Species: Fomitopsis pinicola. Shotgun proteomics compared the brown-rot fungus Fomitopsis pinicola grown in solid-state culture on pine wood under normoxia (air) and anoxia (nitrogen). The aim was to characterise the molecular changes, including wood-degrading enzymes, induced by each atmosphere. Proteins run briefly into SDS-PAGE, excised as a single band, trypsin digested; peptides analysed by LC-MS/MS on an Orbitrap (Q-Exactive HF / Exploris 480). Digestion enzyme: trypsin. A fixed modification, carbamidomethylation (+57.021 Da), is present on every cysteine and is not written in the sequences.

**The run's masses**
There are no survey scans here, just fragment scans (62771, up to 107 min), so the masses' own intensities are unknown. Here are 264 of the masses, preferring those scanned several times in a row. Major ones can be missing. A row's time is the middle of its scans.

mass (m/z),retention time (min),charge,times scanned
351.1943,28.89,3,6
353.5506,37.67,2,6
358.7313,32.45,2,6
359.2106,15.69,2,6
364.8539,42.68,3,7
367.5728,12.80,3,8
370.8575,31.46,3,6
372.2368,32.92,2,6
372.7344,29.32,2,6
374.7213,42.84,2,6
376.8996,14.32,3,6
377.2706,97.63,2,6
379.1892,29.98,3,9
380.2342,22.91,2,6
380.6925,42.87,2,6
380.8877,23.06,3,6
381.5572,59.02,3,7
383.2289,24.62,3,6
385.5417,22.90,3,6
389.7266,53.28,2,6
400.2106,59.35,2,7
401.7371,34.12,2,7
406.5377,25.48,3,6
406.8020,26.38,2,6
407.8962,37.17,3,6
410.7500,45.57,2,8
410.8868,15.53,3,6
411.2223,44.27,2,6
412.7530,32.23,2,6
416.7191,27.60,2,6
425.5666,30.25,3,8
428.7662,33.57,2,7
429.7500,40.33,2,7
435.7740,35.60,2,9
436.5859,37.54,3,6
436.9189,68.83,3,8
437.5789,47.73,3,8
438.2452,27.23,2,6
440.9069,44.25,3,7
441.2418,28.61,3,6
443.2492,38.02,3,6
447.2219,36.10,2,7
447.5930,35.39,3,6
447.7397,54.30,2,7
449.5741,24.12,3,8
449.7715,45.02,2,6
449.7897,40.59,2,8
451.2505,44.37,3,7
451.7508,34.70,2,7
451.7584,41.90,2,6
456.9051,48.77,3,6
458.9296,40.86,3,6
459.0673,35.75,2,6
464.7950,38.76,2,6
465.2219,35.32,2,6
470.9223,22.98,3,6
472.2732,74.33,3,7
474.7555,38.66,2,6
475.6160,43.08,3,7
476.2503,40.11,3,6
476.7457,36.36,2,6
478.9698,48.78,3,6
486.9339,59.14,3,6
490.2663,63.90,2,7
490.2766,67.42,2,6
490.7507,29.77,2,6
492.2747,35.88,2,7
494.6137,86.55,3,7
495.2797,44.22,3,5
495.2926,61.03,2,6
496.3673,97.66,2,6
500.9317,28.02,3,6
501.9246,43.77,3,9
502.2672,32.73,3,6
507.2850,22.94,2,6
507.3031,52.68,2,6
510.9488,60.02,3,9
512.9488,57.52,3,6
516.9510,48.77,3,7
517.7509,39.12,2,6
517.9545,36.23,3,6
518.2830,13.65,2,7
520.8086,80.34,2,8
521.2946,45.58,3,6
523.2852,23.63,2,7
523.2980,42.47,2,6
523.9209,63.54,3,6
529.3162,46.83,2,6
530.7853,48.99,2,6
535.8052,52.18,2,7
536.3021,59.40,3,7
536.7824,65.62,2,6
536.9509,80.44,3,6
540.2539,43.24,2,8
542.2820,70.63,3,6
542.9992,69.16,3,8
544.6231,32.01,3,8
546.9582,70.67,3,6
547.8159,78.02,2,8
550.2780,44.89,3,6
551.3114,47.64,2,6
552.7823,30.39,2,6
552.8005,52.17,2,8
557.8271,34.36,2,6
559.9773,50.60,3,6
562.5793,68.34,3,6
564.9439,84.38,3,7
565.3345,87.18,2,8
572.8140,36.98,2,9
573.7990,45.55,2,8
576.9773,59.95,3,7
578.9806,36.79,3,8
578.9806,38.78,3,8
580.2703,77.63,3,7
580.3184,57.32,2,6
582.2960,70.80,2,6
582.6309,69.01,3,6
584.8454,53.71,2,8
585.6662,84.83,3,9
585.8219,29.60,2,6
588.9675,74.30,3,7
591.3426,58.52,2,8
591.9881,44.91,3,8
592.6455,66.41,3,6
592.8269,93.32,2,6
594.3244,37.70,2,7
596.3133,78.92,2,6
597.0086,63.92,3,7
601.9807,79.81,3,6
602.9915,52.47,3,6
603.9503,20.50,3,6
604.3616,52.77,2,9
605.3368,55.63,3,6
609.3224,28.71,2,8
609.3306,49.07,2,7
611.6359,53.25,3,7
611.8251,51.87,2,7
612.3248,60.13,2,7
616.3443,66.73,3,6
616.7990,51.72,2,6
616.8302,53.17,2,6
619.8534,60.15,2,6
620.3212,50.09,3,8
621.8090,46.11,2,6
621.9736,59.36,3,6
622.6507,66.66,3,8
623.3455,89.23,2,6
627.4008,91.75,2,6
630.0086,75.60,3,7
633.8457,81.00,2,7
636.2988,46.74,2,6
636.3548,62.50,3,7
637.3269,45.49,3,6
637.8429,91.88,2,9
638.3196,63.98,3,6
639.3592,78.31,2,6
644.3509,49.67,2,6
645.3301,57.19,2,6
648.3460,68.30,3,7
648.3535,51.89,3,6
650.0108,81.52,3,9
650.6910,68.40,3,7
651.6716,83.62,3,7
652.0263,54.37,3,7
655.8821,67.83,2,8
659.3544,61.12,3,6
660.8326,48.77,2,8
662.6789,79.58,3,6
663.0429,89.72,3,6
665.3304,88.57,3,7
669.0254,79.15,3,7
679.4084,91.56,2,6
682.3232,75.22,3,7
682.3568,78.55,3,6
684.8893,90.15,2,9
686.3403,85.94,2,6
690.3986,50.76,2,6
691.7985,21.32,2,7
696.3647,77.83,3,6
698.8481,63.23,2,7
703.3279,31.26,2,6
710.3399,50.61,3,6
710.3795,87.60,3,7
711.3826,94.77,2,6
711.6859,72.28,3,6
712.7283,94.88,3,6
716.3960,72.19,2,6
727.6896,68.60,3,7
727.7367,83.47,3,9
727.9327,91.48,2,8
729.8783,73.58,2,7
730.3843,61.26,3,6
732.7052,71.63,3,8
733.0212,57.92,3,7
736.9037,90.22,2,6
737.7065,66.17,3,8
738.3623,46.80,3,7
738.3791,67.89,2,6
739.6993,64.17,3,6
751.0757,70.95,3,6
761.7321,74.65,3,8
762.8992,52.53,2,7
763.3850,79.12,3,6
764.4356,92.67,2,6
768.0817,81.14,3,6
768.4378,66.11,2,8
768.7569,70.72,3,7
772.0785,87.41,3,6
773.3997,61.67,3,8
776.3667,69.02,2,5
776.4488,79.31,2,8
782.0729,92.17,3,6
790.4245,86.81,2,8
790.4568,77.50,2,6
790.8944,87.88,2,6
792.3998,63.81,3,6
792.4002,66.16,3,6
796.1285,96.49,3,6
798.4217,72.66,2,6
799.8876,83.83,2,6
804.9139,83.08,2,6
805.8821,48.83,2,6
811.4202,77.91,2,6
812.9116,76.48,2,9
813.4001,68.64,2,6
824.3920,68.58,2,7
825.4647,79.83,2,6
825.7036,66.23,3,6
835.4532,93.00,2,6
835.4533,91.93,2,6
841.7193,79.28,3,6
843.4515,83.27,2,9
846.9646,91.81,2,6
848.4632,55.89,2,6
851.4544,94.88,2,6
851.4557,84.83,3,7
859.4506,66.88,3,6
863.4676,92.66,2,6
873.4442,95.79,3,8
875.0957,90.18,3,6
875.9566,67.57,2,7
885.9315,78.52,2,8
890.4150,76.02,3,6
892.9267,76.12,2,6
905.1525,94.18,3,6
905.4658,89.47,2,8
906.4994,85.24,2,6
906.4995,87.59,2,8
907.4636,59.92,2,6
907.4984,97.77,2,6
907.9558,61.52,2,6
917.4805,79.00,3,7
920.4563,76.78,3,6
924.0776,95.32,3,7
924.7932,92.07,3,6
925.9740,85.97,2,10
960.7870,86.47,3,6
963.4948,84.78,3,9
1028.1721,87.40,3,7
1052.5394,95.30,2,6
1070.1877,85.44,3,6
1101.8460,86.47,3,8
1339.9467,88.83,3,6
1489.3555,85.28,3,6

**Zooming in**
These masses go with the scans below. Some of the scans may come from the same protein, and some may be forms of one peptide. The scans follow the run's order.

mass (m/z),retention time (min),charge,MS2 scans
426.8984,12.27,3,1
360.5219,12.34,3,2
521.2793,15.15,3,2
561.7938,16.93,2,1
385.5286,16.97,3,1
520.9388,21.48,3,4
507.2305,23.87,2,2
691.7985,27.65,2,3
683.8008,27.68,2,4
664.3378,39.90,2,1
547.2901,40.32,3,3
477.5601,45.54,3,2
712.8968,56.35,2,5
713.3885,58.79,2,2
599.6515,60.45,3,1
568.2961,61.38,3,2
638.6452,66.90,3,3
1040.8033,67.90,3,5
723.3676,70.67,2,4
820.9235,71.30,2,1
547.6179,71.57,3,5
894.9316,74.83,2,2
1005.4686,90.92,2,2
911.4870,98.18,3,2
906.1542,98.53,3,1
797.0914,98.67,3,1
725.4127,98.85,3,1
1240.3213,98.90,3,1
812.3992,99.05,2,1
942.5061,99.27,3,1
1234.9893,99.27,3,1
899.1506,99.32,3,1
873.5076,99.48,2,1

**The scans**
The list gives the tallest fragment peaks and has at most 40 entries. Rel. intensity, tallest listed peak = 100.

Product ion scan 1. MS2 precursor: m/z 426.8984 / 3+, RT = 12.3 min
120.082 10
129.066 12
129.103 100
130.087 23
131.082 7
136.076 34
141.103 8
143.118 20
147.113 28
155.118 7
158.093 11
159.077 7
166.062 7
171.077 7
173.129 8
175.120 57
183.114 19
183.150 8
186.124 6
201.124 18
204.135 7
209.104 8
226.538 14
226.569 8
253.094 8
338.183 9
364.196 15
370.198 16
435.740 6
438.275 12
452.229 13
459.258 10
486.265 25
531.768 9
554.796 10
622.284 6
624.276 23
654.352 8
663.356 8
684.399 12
Fragment ions:
mz,ion
175.120,y1 +R
435.740,y7++
486.265,y8++ +T
554.796,y9++ +H
370.198,y9+++
158.093,y1-NH3
654.352,y5-NH3
143.118,a2
338.183,internal VHT
Proposed peptide: AVHTAQPGWRR - 90%
Protein: 6-phosphogluconate dehydrogenase, decarboxylating (FOMPIDRAFT_1021897, S8G1G7, Fomitopsis schrenkii)

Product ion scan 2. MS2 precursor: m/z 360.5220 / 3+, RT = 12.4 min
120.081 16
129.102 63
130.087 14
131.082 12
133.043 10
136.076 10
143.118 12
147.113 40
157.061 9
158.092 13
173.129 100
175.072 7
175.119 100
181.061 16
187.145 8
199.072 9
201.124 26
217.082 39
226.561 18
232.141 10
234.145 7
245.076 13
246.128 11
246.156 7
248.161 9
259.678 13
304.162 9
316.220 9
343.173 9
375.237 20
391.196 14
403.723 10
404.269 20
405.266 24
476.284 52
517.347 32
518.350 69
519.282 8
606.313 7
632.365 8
Fragment ions:
mz,ion
175.119,y1 +R
304.162,y2 +E
391.196,y3 +S
519.282,y4 +K
632.365,y5 +I
403.723,y7++ +SS
158.092,y1-NH3
133.043,a1
246.128,a2
Proposed peptide: CLSSIKSER - 99%
Protein: 6-phosphogluconate dehydrogenase, decarboxylating (FOMPIDRAFT_1021897, S8G1G7, Fomitopsis schrenkii)

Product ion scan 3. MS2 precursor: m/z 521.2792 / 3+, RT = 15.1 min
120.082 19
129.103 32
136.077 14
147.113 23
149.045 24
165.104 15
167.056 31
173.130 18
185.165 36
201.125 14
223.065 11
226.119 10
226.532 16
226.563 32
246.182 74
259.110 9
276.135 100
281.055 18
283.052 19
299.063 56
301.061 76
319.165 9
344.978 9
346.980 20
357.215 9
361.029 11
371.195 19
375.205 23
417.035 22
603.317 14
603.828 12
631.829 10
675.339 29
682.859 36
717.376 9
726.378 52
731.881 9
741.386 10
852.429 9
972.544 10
Fragment ions:
mz,ion
147.113,y1 +K
319.165,y3 +GD
852.429,y7
603.317,y10++ +PQK
631.829,y11++ +G
675.339,y12++ +S
731.881,y13++ +I
357.215,b4
129.103,y1-H2O
185.165,a2
120.082,imm F
Proposed peptide: VISGPQKEEFKGDK - 90%
Protein: 6-phosphogluconate dehydrogenase, decarboxylating (FOMPIDRAFT_1021897, S8G1G7, Fomitopsis schrenkii)

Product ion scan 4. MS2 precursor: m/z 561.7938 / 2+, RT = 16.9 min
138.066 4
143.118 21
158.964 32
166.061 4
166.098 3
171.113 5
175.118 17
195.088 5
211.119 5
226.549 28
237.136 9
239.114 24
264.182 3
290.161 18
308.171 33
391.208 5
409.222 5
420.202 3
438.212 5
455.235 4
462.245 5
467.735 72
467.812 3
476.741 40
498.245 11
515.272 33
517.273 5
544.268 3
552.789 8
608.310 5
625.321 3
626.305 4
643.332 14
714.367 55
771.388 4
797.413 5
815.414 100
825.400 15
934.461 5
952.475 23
Fragment ions:
mz,ion
175.118,y1 +R
515.272,y4 +PGW
643.332,y5 +Q
714.367,y6 +A
815.414,y7 +T
952.475,y8 +H
476.741,y8++
171.113,b2 +AV
308.171,b3 +H
409.222,b4 +T
608.310,b6 +AQ
498.245,y4-NH3
626.305,y5-NH3
934.461,y8-H2O
467.735,y8-H2O++
517.273,y9-H2O++
290.161,b3-H2O
391.208,b4-H2O
462.245,b5-H2O
143.118,a2
552.789,parent-H2O++
211.119,internal HT-CO
237.136,internal VH
239.114,internal HT
438.212,internal HTAQ
Proposed peptide: AVHTAQPGWR - 99%
Protein: 6-phosphogluconate dehydrogenase, decarboxylating (FOMPIDRAFT_1021897, S8G1G7, Fomitopsis schrenkii)

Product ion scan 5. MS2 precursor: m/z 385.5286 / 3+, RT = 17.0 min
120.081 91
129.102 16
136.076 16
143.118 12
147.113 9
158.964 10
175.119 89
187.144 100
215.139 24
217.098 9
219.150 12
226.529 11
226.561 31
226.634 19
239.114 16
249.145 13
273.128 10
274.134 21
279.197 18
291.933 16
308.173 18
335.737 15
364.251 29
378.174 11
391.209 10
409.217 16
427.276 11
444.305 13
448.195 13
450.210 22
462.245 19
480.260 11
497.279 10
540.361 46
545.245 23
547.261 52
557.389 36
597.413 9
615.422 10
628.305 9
Compared with scan 4, this peptide measures about 31.99 Da heavier. Shared peaks include scan 4's b3, b4 and y1. Moved by the same mass: scan 4's y4 to 547.261.
Fragment ions:
mz,ion
175.119,y1 +R
450.210,y3 +GW[+31.9898]
547.261,y4 +P
274.134,y4++
308.173,b3 +AVH
409.217,b4 +T
480.260,b5 +A
217.098,y3-NH3++
391.209,b4-H2O
462.245,b5-H2O
143.118,a2
Proposed peptide: AVHTAQPGW[+31.9898]R - 90%
Protein: 6-phosphogluconate dehydrogenase, decarboxylating (FOMPIDRAFT_1021897, S8G1G7, Fomitopsis schrenkii)

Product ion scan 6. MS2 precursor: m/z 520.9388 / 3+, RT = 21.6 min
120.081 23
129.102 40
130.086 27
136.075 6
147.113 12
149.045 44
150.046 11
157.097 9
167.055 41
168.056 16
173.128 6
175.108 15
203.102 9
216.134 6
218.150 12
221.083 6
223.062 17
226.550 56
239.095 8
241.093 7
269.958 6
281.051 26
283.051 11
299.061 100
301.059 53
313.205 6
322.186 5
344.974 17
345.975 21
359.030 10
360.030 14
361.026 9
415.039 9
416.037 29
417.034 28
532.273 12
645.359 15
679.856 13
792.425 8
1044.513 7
Fragment ions:
mz,ion
147.113,y1 +K
218.150,y2 +A
532.273,y5 +ANE
645.359,y6 +L
792.425,y7 +F
1044.513,y9 +DH
679.856,y12++ +SKV
203.102,b2 +TT
129.102,y1-H2O
130.086,y1-NH3
175.108,a2
120.081,imm F
Proposed peptide: TTSKVDHFLANEAK - 99%
Protein: 6-phosphogluconate dehydrogenase, decarboxylating (FOMPIDRAFT_1021897, S8G1G7, Fomitopsis schrenkii)

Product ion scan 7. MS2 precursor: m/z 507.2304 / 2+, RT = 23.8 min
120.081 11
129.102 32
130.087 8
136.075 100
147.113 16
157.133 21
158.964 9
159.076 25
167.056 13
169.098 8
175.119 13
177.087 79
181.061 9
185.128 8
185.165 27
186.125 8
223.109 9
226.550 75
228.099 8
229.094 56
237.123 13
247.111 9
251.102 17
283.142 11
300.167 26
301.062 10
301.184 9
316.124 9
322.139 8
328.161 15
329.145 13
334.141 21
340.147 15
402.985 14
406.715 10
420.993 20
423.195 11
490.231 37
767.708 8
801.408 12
Fragment ions:
mz,ion
177.087,y2 +SA
340.147,y3 +Y
229.094,b3 +GGN
328.161,b4 +V
159.076,y2-H2O
322.139,y3-H2O
423.195,y4-H2O
300.167,a4
136.075,imm Y
Proposed peptide: GGNVSASTYSA - 80%
Protein: 6-phosphogluconate dehydrogenase, decarboxylating (FOMPIDRAFT_1021897, S8G1G7, Fomitopsis schrenkii), if the peptide is right

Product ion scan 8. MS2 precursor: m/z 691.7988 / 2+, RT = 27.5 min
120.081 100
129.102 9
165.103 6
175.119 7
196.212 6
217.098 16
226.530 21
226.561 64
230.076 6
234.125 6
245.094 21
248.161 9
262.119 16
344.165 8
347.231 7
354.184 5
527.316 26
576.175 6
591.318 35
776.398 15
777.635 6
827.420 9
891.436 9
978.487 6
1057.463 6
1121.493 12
Fragment ions:
mz,ion
248.161,y2 +TK
347.231,y3 +V
591.318,y5 +PM[+15.9949]
776.398,y7 +GQ
891.436,y8 +D
1121.493,y10 +DD
262.119,b2 +FN
129.102,y1-H2O
245.094,b2-NH3
234.125,a2
230.076,internal ND
344.165,internal PM[+15.9949]V
120.081,imm F
Proposed peptide: FNDDDGQPM[+15.9949]VTK - 99%
Protein: 6-phosphogluconate dehydrogenase, decarboxylating (FOMPIDRAFT_1021897, S8G1G7, Fomitopsis schrenkii)

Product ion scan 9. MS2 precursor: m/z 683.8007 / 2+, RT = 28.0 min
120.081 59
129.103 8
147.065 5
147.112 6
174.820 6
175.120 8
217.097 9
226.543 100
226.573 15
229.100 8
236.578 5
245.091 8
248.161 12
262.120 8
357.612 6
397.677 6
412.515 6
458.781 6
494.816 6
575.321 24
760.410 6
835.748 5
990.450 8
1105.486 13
Against scan 8, this peptide measures about 16.00 Da lighter. Shared peaks include that scan's b2 and y2. Moved by the same mass: that scan's y5 to 575.321, y7 to 760.410, y10 to 1105.486.
Fragment ions:
mz,ion
147.112,y1 +K
248.161,y2 +T
575.321,y5 +PMV
760.410,y7 +GQ
990.450,y9 +DD
1105.486,y10 +D
262.120,b2 +FN
129.103,y1-H2O
245.091,b2-NH3
229.100,internal PM
120.081,imm F
Proposed peptide: FNDDDGQPMVTK - 99%
Protein: 6-phosphogluconate dehydrogenase, decarboxylating (FOMPIDRAFT_1021897, S8G1G7, Fomitopsis schrenkii)

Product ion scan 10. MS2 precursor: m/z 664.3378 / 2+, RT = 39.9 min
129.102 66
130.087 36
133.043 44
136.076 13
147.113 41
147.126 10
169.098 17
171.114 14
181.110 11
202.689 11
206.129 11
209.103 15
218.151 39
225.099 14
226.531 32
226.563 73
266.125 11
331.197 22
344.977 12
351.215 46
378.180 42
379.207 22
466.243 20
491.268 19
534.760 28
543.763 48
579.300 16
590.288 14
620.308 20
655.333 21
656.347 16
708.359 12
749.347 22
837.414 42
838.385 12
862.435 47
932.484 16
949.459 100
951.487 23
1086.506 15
Fragment ions:
mz,ion
147.113,y1 +K
218.151,y2 +A
378.180,y3 +C
491.268,y4 +L
620.308,y5 +E
749.347,y6 +E
862.435,y7 +I
949.459,y8 +S
1086.506,y9 +H
543.763,y9++
171.114,b2 +LG
379.207,b4 +AH
466.243,b5 +S
708.359,b7 +IE
837.414,b8 +E
129.102,y1-H2O
130.087,y1-NH3
534.760,y9-H2O++
932.484,b9-H2O
351.215,a4
655.333,parent-H2O++
181.110,internal AH-CO
209.103,internal AH
225.099,internal HS
266.125,internal GAH
133.043,imm C(cam)
Proposed peptide: LGAHSIEELCAK - 99%
Protein: 6-phosphogluconate dehydrogenase, decarboxylating (FOMPIDRAFT_1021897, S8G1G7, Fomitopsis schrenkii)

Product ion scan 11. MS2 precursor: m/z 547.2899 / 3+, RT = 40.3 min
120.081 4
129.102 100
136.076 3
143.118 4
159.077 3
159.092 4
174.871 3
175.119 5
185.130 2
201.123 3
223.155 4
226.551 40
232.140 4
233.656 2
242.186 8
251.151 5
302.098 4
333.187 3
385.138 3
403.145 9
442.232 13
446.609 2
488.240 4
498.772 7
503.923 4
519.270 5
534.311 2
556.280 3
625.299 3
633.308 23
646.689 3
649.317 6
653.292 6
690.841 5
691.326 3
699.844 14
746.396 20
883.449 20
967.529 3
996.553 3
Fragment ions:
mz,ion
175.119,y1 +R
232.140,y2 +G
333.187,y3 +T
519.270,y4 +W
633.308,y5 +N
746.396,y6 +I
883.449,y7 +H
442.232,y7++
996.553,y8 +I
498.772,y8++
556.280,y9++ +D
649.317,y11++ +GE
699.844,y12++ +T
242.186,b2 +LK
690.841,y12-H2O++
691.326,y12-NH3++
159.077,internal TG
223.155,internal IH-CO
251.151,internal IH
302.098,internal GED
403.145,internal TGED
159.092,imm W
Proposed peptide: LKTGEDIHINWTGR - 99%
Protein: 6-phosphogluconate dehydrogenase, decarboxylating (FOMPIDRAFT_1021897, S8G1G7, Fomitopsis schrenkii)

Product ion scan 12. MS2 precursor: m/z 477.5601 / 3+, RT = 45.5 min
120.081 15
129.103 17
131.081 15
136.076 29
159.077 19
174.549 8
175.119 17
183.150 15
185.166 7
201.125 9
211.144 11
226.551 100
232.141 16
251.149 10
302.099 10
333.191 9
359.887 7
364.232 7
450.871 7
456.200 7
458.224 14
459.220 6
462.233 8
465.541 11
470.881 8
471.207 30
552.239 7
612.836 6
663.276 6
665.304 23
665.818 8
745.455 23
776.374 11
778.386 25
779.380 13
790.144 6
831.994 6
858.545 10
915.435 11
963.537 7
Against scan 11, the neutral mass is about 209.19 Da lighter. The peaks in common include scan 11's y1, y2 and y3.
Fragment ions:
mz,ion
175.119,y1 +R
232.141,y2 +G
333.191,y3 +T
665.304,y5 +NW[+31.9898]
778.386,y6 +I
915.435,y7 +H
458.224,y7++
159.077,b2 +TG
131.081,a2
302.099,internal GED
364.232,internal IHI
Proposed peptide: TGEDIHINW[+31.9898]TGR - 85%
Protein: 6-phosphogluconate dehydrogenase, decarboxylating (FOMPIDRAFT_1021897, S8G1G7, Fomitopsis schrenkii)

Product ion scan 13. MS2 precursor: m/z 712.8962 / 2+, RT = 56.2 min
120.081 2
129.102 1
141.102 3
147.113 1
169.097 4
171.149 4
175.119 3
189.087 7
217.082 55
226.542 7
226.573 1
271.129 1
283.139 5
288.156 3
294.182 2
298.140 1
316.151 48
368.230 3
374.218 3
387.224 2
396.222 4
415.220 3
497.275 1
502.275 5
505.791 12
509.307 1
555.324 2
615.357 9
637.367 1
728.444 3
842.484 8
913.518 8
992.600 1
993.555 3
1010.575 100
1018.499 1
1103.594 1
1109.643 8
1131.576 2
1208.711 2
Fragment ions:
mz,ion
175.119,y1 +R
374.218,y3 +AQ
502.275,y4 +Q
615.357,y5 +L
728.444,y6 +I
842.484,y7 +N
913.518,y8 +A
1010.575,y9 +P
505.791,y9++
1109.643,y10 +V
555.324,y10++
1208.711,y11 +V
217.082,b2 +SE
316.151,b3 +V
415.220,b4 +V
993.555,y9-NH3
497.275,y9-NH3++
298.140,b3-H2O
189.087,a2
288.156,a3
387.224,a4
141.102,internal PA-CO
169.097,internal PA
283.139,internal PAN
396.222,internal PANI
509.307,internal PANIL
637.367,internal PANILQ
Proposed peptide: SEVVPANILQAQR - 99%
Protein: 6-phosphogluconate dehydrogenase, decarboxylating (FOMPIDRAFT_1021897, S8G1G7, Fomitopsis schrenkii)

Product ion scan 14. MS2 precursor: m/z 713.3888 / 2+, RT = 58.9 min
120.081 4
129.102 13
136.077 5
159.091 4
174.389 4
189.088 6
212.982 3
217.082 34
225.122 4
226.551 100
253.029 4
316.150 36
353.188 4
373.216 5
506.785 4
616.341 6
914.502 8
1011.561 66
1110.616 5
Fragment ions:
mz,ion
616.341,y5
914.502,y8 +ANI
1011.561,y9 +P
1110.616,y10 +V
217.082,b2 +SE
316.150,b3 +V
189.088,a2
Proposed peptide: SEVVPANILQ[+0.9840]AQR - 45%; or SEVVPANILQAQ[+0.9840]R - 45%
The doubt is over which residue is modified.
Protein: 6-phosphogluconate dehydrogenase, decarboxylating (FOMPIDRAFT_1021897, S8G1G7, Fomitopsis schrenkii)

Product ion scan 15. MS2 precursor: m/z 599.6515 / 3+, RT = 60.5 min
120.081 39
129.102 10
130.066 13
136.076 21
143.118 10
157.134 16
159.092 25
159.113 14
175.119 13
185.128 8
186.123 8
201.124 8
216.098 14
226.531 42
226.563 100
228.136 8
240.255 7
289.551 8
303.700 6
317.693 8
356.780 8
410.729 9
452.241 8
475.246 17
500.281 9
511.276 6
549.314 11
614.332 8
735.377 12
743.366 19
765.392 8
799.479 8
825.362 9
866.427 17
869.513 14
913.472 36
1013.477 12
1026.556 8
Fragment ions:
mz,ion
175.119,y1 +R
549.314,y4 +IFN
735.377,y6 +AD
317.693,b6++
410.729,b8++ +EG
475.246,b9++ +E
120.081,imm F
Proposed peptide: RGLGLHEGEIADIFNR - 90%
Protein: 6-phosphogluconate dehydrogenase, decarboxylating (FOMPIDRAFT_1021897, S8G1G7, Fomitopsis schrenkii)
Probably mixed in: ATLGIENPLDR, charge 2, m/z 599.82; its peaks: y4 500.281, y6 743.366, y8 913.472, y9 1026.556

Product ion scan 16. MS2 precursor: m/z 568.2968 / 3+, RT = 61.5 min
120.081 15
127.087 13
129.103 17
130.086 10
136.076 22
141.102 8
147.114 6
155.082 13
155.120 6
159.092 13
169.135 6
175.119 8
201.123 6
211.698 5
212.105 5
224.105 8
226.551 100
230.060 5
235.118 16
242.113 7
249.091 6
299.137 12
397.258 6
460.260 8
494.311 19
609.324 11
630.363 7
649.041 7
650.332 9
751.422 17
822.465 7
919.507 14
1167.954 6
Fragment ions:
mz,ion
147.114,y1 +K
397.258,y3 +HI
494.311,y4 +P
751.422,y6 +AW
822.465,y7 +A
919.507,y8 +P
460.260,y8++
609.324,y12++
155.082,b2 +GP
242.113,b3 +S
129.103,y1-H2O
130.086,y1-NH3
224.105,b3-H2O
127.087,a2
212.105,internal PGG
299.137,internal PGGS
159.092,imm W
Proposed peptide: GPSLMPGGSPAAWPHIK - 99%
Protein: 6-phosphogluconate dehydrogenase, decarboxylating (FOMPIDRAFT_1021897, S8G1G7, Fomitopsis schrenkii)

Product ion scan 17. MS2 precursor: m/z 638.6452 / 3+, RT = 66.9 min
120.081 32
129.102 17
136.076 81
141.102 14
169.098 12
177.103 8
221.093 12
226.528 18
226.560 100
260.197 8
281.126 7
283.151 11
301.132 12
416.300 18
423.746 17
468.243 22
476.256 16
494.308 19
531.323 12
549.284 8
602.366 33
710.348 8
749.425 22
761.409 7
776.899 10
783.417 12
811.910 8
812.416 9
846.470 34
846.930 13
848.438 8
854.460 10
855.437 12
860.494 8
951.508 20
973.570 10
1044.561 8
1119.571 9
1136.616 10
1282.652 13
Fragment ions:
mz,ion
260.197,y2 +IK
494.308,y4 +PH
783.417,y6 +AW[+31.9898]
854.460,y7 +A
951.508,y8 +P
476.256,y8++
221.093,b2 +YG
129.102,y1-H2O
136.076,imm Y
Proposed peptide: YGPSLM[+15.9949]PGGSPAAW[+31.9898]PHIK - 35%
Protein: 6-phosphogluconate dehydrogenase, decarboxylating (FOMPIDRAFT_1021897, S8G1G7, Fomitopsis schrenkii), if the peptide is right

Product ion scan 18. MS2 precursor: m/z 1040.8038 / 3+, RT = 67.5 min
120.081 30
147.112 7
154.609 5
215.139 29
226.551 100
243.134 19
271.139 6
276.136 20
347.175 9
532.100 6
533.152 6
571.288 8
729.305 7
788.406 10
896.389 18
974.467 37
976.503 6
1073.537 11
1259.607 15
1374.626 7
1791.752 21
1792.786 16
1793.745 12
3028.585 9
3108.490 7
Fragment ions:
mz,ion
147.112,y1 +K
788.406,y8
974.467,y10 +GE
1073.537,y11 +V
1259.607,y12 +W
1374.626,y13 +D
1791.752,y16 +PCC
896.389,y16++
243.134,b2 +EI
571.288,b5-H2O
215.139,a2
271.139,internal QAA
276.136,internal FQ
120.081,imm F
Proposed peptide: EIFQAAAAQVNGEPCCDWVGEGGAGHYVK - 90%
Protein: 6-phosphogluconate dehydrogenase, decarboxylating (FOMPIDRAFT_1021897, S8G1G7, Fomitopsis schrenkii)

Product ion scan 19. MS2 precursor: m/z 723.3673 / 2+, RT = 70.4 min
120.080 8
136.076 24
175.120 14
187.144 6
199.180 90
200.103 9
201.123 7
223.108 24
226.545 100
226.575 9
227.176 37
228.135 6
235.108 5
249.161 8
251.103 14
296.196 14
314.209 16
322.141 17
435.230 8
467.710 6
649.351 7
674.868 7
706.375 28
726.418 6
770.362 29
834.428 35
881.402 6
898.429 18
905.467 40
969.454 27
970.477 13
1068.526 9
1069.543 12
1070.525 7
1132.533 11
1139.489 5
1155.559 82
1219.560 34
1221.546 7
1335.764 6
Fragment ions:
mz,ion
175.120,y1 +R
435.230,y3 +LM[+15.9949]
770.362,y6 +GFM
898.429,y7 +Q
969.454,y8 +A
1132.533,y9 +Y
1219.560,y10 +S
227.176,b2 +II
314.209,b3 +S
649.351,y5-CH4SO
706.375,y6-CH4SO
834.428,y7-CH4SO
881.402,y7-NH3
905.467,y8-CH4SO
1068.526,y9-CH4SO
1155.559,y10-CH4SO
296.196,b3-H2O
199.180,a2
200.103,internal AQ
201.123,internal IS
223.108,internal SY-CO
235.108,internal YA
251.103,internal SY
322.141,internal SYA
120.080,imm F
136.076,imm Y
Proposed peptide: IISYAQGFMLM[+15.9949]R - 75%; or IISYAQGFM[+15.9949]LMR - 25%
The doubt is over which residue is modified.
Protein: 6-phosphogluconate dehydrogenase, decarboxylating (FOMPIDRAFT_1021897, S8G1G7, Fomitopsis schrenkii)

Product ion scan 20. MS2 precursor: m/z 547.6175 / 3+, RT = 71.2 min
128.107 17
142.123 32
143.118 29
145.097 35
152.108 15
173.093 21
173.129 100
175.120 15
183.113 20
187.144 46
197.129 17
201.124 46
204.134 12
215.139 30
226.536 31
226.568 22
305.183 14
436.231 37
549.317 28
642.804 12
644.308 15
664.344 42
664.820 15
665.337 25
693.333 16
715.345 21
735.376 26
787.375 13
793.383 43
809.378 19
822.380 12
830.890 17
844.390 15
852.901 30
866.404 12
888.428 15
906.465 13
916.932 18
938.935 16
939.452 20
Against scan 15, the neutral mass is about 156.10 Da lighter. Shared peaks include that scan's y1, y4 and y6.
Fragment ions:
mz,ion
175.120,y1 +R
436.231,y3 +FN
549.317,y4 +I
735.376,y6 +AD
664.344,b7
793.383,b8 +E
906.465,b9 +I
143.118,a2
Proposed peptide: GLGLHEGEIADIFNR - 90%
Protein: 6-phosphogluconate dehydrogenase, decarboxylating (FOMPIDRAFT_1021897, S8G1G7, Fomitopsis schrenkii)

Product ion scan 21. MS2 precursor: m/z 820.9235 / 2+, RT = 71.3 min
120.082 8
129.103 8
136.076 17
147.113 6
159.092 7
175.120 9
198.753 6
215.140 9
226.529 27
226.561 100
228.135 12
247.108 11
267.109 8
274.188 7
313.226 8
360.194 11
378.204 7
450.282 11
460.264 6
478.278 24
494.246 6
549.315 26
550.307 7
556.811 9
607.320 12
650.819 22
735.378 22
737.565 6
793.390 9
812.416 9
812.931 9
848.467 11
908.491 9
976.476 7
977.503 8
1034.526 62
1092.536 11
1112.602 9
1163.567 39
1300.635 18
Same neutral mass as scan 20, in a different charge state and at about the same time. Shared peaks include that scan's b8, y1, y4 and y6.
Fragment ions:
mz,ion
175.120,y1 +R
549.315,y4 +IFN
735.378,y6 +AD
848.467,y7 +I
1034.526,y9 +GE
1163.567,y10 +E
1300.635,y11 +H
650.819,y11++
228.135,b3 +GLG
478.278,b5 +LH
607.320,b6 +E
793.390,b8 +GE
977.503,b10 +IA
1092.536,b11 +D
460.264,b5-H2O
450.282,a5
812.416,parent-NH3++
267.109,internal HE
120.082,imm F
Proposed peptide: GLGLHEGEIADIFNR - 99%
Protein: 6-phosphogluconate dehydrogenase, decarboxylating (FOMPIDRAFT_1021897, S8G1G7, Fomitopsis schrenkii)

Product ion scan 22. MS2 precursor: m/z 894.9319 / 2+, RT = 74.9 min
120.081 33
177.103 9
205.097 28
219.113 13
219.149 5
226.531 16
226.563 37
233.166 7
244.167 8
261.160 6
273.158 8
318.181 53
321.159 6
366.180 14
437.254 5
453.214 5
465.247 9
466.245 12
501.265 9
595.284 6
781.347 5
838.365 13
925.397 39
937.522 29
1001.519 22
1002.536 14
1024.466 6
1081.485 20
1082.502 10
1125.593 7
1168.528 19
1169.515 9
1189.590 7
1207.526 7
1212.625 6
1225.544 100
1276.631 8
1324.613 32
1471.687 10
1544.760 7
Fragment ions:
mz,ion
466.245,y4
595.284,y5 +E
781.347,y7 +GE
838.365,y8 +G
925.397,y9 +S
1024.466,y10 +V
1081.485,y11 +G
1168.528,y12 +S
1225.544,y13 +G
1324.613,y14 +V
1471.687,y15 +F
205.097,b2 +GF
318.181,b3 +L
465.247,b4 +F
321.159,y2-NH3
1207.526,y13-H2O
177.103,a2
437.254,a4
233.166,internal FL-CO
261.160,internal FL
120.081,imm F
Proposed peptide: GFLFVGSGVSGGEEGARY - 99%
Protein: 6-phosphogluconate dehydrogenase, decarboxylating (FOMPIDRAFT_1021897, S8G1G7, Fomitopsis schrenkii)

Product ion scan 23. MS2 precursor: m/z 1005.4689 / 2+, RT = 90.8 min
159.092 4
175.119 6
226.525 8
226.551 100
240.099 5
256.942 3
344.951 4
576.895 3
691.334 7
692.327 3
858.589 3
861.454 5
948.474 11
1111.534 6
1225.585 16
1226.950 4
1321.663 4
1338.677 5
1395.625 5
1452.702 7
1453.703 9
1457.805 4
Fragment ions:
mz,ion
175.119,y1 +R
948.474,y8
1111.534,y9 +Y
1225.585,y10 +N
1338.677,y11 +L
1452.702,y12 +N
240.099,b2-H2O
159.092,imm W
1453.703,y12 M+1
Proposed peptide: EQNWNLNYAGIAQM[+15.9949]WR - 90%
Protein: 6-phosphogluconate dehydrogenase, decarboxylating (FOMPIDRAFT_1021897, S8G1G7, Fomitopsis schrenkii)

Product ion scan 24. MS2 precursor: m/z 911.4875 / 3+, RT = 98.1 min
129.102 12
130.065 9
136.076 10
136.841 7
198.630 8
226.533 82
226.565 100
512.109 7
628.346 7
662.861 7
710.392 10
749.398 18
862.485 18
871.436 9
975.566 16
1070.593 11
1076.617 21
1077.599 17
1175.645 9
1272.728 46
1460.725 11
Fragment ions:
mz,ion
749.398,y7
862.485,y8 +I
975.566,y9 +L
1076.617,y10 +T
1272.728,y12 +PV
710.392,y13++ +M[+15.9949]
1070.593,b11
1460.725,b15
Proposed peptide: GTGKWTAIAALDAGM[+15.9949]PVTLIGEAVFAR - 90%
Protein: 6-phosphogluconate dehydrogenase, decarboxylating (FOMPIDRAFT_1021897, S8G1G7, Fomitopsis schrenkii)

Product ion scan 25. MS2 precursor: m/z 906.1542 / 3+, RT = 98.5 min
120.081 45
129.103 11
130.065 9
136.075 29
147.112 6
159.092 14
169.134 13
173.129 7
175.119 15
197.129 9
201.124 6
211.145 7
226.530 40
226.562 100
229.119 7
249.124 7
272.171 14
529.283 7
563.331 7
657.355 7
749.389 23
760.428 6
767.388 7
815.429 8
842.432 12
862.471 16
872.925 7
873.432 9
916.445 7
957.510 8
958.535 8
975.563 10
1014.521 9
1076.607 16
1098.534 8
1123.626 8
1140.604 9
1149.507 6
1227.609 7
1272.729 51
Compared with scan 24, the neutral mass is about 16.00 Da lighter. Shared peaks include that scan's y7, y8, y9, y10 and y12.
Fragment ions:
mz,ion
175.119,y1 +R
563.331,y5
749.389,y7 +GE
862.471,y8 +I
975.563,y9 +L
1076.607,y10 +T
1272.729,y12 +PV
815.429,b8
957.510,b10 +AA
657.355,b14++
958.535,y9-NH3
120.081,imm F
159.092,imm W
Proposed peptide: GTGKWTAIAALDAGMPVTLIGEAVFAR - 90%
Protein: 6-phosphogluconate dehydrogenase, decarboxylating (FOMPIDRAFT_1021897, S8G1G7, Fomitopsis schrenkii)

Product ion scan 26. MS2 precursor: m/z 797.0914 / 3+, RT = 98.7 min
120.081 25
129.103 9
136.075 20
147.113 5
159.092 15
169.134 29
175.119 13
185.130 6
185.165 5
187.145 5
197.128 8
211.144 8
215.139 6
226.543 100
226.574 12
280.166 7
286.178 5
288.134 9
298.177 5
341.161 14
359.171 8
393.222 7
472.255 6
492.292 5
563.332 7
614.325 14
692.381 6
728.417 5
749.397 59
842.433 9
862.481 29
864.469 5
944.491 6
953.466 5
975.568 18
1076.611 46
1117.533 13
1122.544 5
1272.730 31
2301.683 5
Relative to scan 24, this peptide measures about 343.19 Da lighter. The peaks in common include scan 24's y7, y8, y9, y10 and y12. Shifted by that mass: scan 24's b15 to 1117.533 (b11 here).
Fragment ions:
mz,ion
175.119,y1 +R
393.222,y3 +FA
492.292,y4 +V
563.332,y5 +A
692.381,y6 +E
749.397,y7 +G
862.481,y8 +I
975.568,y9 +L
1076.611,y10 +T
1272.730,y12 +PV
288.134,b2 +WT
359.171,b3 +A
472.255,b4 +I
614.325,b6 +AA
842.433,b8 +LD
1117.533,b11 +AGM[+15.9949]
341.161,b3-H2O
169.134,internal PV-CO
185.130,internal AI
187.145,internal TL-CO
197.128,internal PV
215.139,internal TL
280.166,internal PVT-H2O
286.178,internal TAI
298.177,internal PVT
120.081,imm F
159.092,imm W
Proposed peptide: WTAIAALDAGM[+15.9949]PVTLIGEAVFAR - 99%
Protein: 6-phosphogluconate dehydrogenase, decarboxylating (FOMPIDRAFT_1021897, S8G1G7, Fomitopsis schrenkii)

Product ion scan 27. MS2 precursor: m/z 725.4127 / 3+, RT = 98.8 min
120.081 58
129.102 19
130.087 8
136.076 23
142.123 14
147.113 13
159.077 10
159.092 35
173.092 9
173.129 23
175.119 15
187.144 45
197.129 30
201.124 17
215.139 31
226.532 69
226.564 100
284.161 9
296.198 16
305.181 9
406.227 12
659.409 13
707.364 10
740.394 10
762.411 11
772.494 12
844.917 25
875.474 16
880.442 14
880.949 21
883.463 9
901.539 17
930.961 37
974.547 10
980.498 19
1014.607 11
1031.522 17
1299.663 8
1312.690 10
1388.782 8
Fragment ions:
mz,ion
147.113,y1 +K
187.144,y3++ +IL
659.409,y6 +TAN
772.494,y7 +I
901.539,y8 +E
129.102,y1-H2O
130.087,y1-NH3
120.081,imm F
159.092,imm W
Proposed peptide: WNKGVLDSFLIEITANILK - 90%
Protein: 6-phosphogluconate dehydrogenase, decarboxylating (FOMPIDRAFT_1021897, S8G1G7, Fomitopsis schrenkii)

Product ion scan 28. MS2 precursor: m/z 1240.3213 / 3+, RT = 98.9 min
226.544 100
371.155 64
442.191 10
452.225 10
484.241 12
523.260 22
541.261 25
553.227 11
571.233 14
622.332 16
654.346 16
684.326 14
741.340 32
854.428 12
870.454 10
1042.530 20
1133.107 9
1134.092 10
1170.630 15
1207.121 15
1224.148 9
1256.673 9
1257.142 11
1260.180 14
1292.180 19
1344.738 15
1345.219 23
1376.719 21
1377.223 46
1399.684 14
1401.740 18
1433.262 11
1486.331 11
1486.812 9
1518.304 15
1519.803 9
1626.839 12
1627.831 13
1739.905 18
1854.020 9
Fragment ions:
mz,ion
452.225,y3 +YNR
523.260,y4 +A
622.332,y5 +V
1042.530,y9
1170.630,y10 +K
1399.684,y12 +ND
1626.839,y14 +NI
1739.905,y15 +L
870.454,y15++
1133.107,y20++
1376.719,y25++
1433.262,y26++ +I
1518.304,y28++ +GL
571.233,b6
684.326,b7 +I
741.340,b8 +G
854.428,b9 +L
553.227,b6-H2O
371.155,internal PTGD
484.241,internal PTGDI
541.261,internal PTGDIG
1377.223,y25++ M+1
1627.831,y14 M+1
Proposed peptide: [+42.0106]-SAPTGDIGLIGLAVM[+15.9949]GQNLILNINDKGYTVVAYNR - 90%
Protein: 6-phosphogluconate dehydrogenase, decarboxylating (FOMPIDRAFT_1021897, S8G1G7, Fomitopsis schrenkii)

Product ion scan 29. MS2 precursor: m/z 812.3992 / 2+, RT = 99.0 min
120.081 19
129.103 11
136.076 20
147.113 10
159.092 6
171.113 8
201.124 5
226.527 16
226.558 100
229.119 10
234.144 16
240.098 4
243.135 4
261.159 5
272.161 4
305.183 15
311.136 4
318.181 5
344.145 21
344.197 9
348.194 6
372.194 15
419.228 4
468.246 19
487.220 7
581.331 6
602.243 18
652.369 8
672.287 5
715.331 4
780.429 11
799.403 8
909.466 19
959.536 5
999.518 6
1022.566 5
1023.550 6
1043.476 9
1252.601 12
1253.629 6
Fragment ions:
mz,ion
147.113,y1 +K
234.144,y2 +S
305.183,y3 +A
468.246,y4 +Y
581.331,y5 +L
652.369,y6 +A
780.429,y7 +Q
909.466,y8 +E
1022.566,y9 +L
1252.601,y11 +DD
372.194,b3 +[-17.0265]-QFI
487.220,b4 +D
602.243,b5 +D
715.331,b6 +L
1043.476,b9 +EQA
129.103,y1-H2O
344.197,a3
201.124,internal ID-CO
229.119,internal ID
243.135,internal LE
261.159,internal FI
344.145,internal IDD
348.194,internal ALY
419.228,internal ALYA
120.081,imm F
136.076,imm Y
Proposed peptide: [-17.0265]-QFIDDLEQALYASK - 99%
Protein: 6-phosphogluconate dehydrogenase, decarboxylating (FOMPIDRAFT_1021897, S8G1G7, Fomitopsis schrenkii)

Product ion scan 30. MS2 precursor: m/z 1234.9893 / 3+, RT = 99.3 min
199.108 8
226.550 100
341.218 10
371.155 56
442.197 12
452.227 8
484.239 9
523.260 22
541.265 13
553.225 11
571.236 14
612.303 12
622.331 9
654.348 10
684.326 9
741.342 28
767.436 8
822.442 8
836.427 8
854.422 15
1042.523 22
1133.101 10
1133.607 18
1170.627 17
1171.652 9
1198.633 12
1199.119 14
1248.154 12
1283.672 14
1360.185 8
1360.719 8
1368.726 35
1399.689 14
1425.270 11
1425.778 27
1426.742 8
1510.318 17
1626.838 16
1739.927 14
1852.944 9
Compared with scan 28, the neutral mass is about 16.00 Da lighter. Shared peaks include that scan's y4, y5, y9, y10, y12, y14, y15 and y20++. Shifted by that mass, divided by the ion's charge: scan 28's y25++ to 1368.726, y26++ to 1425.270, y28++ to 1510.318.
Fragment ions:
mz,ion
452.227,y3 +YNR
523.260,y4 +A
622.331,y5 +V
822.442,y7 +TV
1042.523,y9 +GY
1170.627,y10 +K
1399.689,y12 +ND
1626.838,y14 +NI
1739.927,y15 +L
1133.101,y20++
1198.633,y21++ +M
1248.154,y22++ +V
1283.672,y23++ +A
1368.726,y25++ +GL
1425.270,y26++ +I
1510.318,y28++ +GL
571.236,b6
684.326,b7 +I
741.342,b8 +G
854.422,b9 +L
553.225,b6-H2O
836.427,b9-H2O
199.108,internal PT
341.218,internal NLI
371.155,internal PTGD
484.239,internal PTGDI
541.265,internal PTGDIG
1133.607,y20++ M+1
1425.778,y26++ M+1
Proposed peptide: [+42.0106]-SAPTGDIGLIGLAVMGQNLILNINDKGYTVVAYNR - 99%
Protein: 6-phosphogluconate dehydrogenase, decarboxylating (FOMPIDRAFT_1021897, S8G1G7, Fomitopsis schrenkii)

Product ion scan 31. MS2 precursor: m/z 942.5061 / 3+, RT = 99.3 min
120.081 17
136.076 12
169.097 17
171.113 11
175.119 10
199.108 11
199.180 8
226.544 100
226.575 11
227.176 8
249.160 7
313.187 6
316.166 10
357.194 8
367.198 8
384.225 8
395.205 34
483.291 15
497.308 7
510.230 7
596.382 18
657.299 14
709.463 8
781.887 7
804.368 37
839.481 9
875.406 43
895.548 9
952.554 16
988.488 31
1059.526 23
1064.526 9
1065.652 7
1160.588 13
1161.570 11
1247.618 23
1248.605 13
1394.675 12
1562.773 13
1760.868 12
Fragment ions:
mz,ion
175.119,y1 +R
395.205,y3 +GY
510.230,y4 +D
657.299,y5 +F
804.368,y6 +F
875.406,y7 +A
988.488,y8 +L
1059.526,y9 +A
1160.588,y10 +T
1247.618,y11 +S
1394.675,y12 +F
1562.773,y14 +PA
781.887,y14++
1760.868,y16 +PT
227.176,b2 +II
497.308,b5 +AQA
596.382,b6 +V
709.463,b7 +L
895.548,b8 +W
952.554,b9 +G
1065.652,b10 +I
199.180,a2
169.097,internal PA
171.113,internal AV
199.108,internal PT
313.187,internal IAQ
316.166,internal PAF
357.194,internal LWG
367.198,internal PTPA
384.225,internal IAQA
120.081,imm F
136.076,imm Y
Proposed peptide: IIAQAVLWGIPTPAFSTALAFFDGYR - 99%
Protein: 6-phosphogluconate dehydrogenase, decarboxylating (FOMPIDRAFT_1021897, S8G1G7, Fomitopsis schrenkii)

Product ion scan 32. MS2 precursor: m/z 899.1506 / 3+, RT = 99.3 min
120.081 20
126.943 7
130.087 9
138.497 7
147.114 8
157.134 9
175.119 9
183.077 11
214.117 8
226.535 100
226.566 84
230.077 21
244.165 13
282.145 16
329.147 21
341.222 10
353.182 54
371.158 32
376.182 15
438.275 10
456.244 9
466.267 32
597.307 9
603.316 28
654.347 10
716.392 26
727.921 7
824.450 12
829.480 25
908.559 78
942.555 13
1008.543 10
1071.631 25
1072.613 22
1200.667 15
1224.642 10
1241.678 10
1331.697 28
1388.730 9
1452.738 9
Relative to scan 28, this peptide measures about 1023.51 Da lighter. Shifted by that mass: scan 28's y10 to 147.114 (y1 here), y12 to 376.182 (y3 here), y14 to 603.316 (y5 here), y15 to 716.392 (y6 here).
Fragment ions:
mz,ion
147.114,y1 +K
376.182,y3 +ND
603.316,y5 +NI
716.392,y6 +L
829.480,y7 +I
942.555,y8 +L
1241.678,y11 +GQN
1388.730,y12 +M[+15.9949]
130.087,y1-NH3
1224.642,y11-NH3
183.077,b2-H2O
Proposed peptide: [+42.0106]-SAPTGDIGLIGLAVM[+15.9949]GQNLILNINDK - 90%
Protein: 6-phosphogluconate dehydrogenase, decarboxylating (FOMPIDRAFT_1021897, S8G1G7, Fomitopsis schrenkii)

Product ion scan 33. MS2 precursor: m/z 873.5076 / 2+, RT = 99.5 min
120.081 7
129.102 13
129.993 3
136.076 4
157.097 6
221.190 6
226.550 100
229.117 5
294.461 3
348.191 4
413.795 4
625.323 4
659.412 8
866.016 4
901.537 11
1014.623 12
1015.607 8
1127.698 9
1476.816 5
Fragment ions:
mz,ion
659.412,y6
901.537,y8 +EI
1014.623,y9 +I
1127.698,y10 +L
1476.816,y13 +DSF
157.097,b2 +GV
129.102,a2
348.191,internal SFL
120.081,imm F
Proposed peptide: GVLDSFLIEITANILK - 90%
Protein: 6-phosphogluconate dehydrogenase, decarboxylating (FOMPIDRAFT_1021897, S8G1G7, Fomitopsis schrenkii)

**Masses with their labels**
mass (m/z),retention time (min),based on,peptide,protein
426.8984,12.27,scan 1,AVHTAQPGWRR,"6-phosphogluconate dehydrogenase, decarboxylating (S8G1G7)"
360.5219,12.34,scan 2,CLSSIKSER,"6-phosphogluconate dehydrogenase, decarboxylating (S8G1G7)"
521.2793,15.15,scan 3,VISGPQKEEFKGDK,"6-phosphogluconate dehydrogenase, decarboxylating (S8G1G7)"
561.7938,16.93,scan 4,AVHTAQPGWR,"6-phosphogluconate dehydrogenase, decarboxylating (S8G1G7)"
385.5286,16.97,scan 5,AVHTAQPGW[+31.9898]R,"6-phosphogluconate dehydrogenase, decarboxylating (S8G1G7)"
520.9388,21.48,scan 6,TTSKVDHFLANEAK,"6-phosphogluconate dehydrogenase, decarboxylating (S8G1G7)"
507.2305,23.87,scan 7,GGNVSASTYSA (uncertain),"6-phosphogluconate dehydrogenase, decarboxylating (S8G1G7), if the peptide is right"
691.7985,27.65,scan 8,FNDDDGQPM[+15.9949]VTK,"6-phosphogluconate dehydrogenase, decarboxylating (S8G1G7)"
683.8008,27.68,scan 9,FNDDDGQPMVTK,"6-phosphogluconate dehydrogenase, decarboxylating (S8G1G7)"
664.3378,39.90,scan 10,LGAHSIEELCAK,"6-phosphogluconate dehydrogenase, decarboxylating (S8G1G7)"
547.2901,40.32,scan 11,LKTGEDIHINWTGR,"6-phosphogluconate dehydrogenase, decarboxylating (S8G1G7)"
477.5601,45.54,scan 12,TGEDIHINW[+31.9898]TGR,"6-phosphogluconate dehydrogenase, decarboxylating (S8G1G7)"
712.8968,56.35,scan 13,SEVVPANILQAQR,"6-phosphogluconate dehydrogenase, decarboxylating (S8G1G7)"
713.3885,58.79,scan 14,SEVVPANILQ[+0.9840]AQR (site uncertain),"6-phosphogluconate dehydrogenase, decarboxylating (S8G1G7)"
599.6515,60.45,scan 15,RGLGLHEGEIADIFNR,"6-phosphogluconate dehydrogenase, decarboxylating (S8G1G7)"
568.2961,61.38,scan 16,GPSLMPGGSPAAWPHIK,"6-phosphogluconate dehydrogenase, decarboxylating (S8G1G7)"
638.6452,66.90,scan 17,YGPSLM[+15.9949]PGGSPAAW[+31.9898]PHIK (only a guess),"6-phosphogluconate dehydrogenase, decarboxylating (S8G1G7), if the peptide is right"
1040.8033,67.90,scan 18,EIFQAAAAQVNGEPCCDWVGEGGAGHYVK,"6-phosphogluconate dehydrogenase, decarboxylating (S8G1G7)"
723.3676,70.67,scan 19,IISYAQGFMLM[+15.9949]R (site uncertain),"6-phosphogluconate dehydrogenase, decarboxylating (S8G1G7)"
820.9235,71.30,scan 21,GLGLHEGEIADIFNR,"6-phosphogluconate dehydrogenase, decarboxylating (S8G1G7)"
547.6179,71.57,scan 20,GLGLHEGEIADIFNR,"6-phosphogluconate dehydrogenase, decarboxylating (S8G1G7)"
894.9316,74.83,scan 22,GFLFVGSGVSGGEEGARY,"6-phosphogluconate dehydrogenase, decarboxylating (S8G1G7)"
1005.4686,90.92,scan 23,EQNWNLNYAGIAQM[+15.9949]WR,"6-phosphogluconate dehydrogenase, decarboxylating (S8G1G7)"
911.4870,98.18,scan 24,GTGKWTAIAALDAGM[+15.9949]PVTLIGEAVFAR,"6-phosphogluconate dehydrogenase, decarboxylating (S8G1G7)"
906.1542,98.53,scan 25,GTGKWTAIAALDAGMPVTLIGEAVFAR,"6-phosphogluconate dehydrogenase, decarboxylating (S8G1G7)"
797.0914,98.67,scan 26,WTAIAALDAGM[+15.9949]PVTLIGEAVFAR,"6-phosphogluconate dehydrogenase, decarboxylating (S8G1G7)"
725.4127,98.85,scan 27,WNKGVLDSFLIEITANILK,"6-phosphogluconate dehydrogenase, decarboxylating (S8G1G7)"
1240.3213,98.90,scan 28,[+42.0106]-SAPTGDIGLIGLAVM[+15.9949]GQNLILNINDKGYTVVAYNR,"6-phosphogluconate dehydrogenase, decarboxylating (S8G1G7)"
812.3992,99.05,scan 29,[-17.0265]-QFIDDLEQALYASK,"6-phosphogluconate dehydrogenase, decarboxylating (S8G1G7)"
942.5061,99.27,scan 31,IIAQAVLWGIPTPAFSTALAFFDGYR,"6-phosphogluconate dehydrogenase, decarboxylating (S8G1G7)"
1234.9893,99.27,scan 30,[+42.0106]-SAPTGDIGLIGLAVMGQNLILNINDKGYTVVAYNR,"6-phosphogluconate dehydrogenase, decarboxylating (S8G1G7)"
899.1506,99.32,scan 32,[+42.0106]-SAPTGDIGLIGLAVM[+15.9949]GQNLILNINDK,"6-phosphogluconate dehydrogenase, decarboxylating (S8G1G7)"
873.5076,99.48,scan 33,GVLDSFLIEITANILK,"6-phosphogluconate dehydrogenase, decarboxylating (S8G1G7)"

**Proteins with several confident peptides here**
- Scans 1, 2, 3, 4, 5, 6, 8, 9, 10, 11, 12, 13, 14, 15, 16, 18, 19, 20, 21, 22, 23, 24, 25, 26, 27, 28, 29, 30, 31, 32 and 33: 25 peptides of 6-phosphogluconate dehydrogenase, decarboxylating (FOMPIDRAFT_1021897, S8G1G7, Fomitopsis schrenkii). These scans cover residues 2-50, 55-66, 122-185, 208-254, 263-298, 304-317, 319-344, 349-364, 399-448 and 467-480 of its 491 residues. Scans 7 and 17 may belong here too.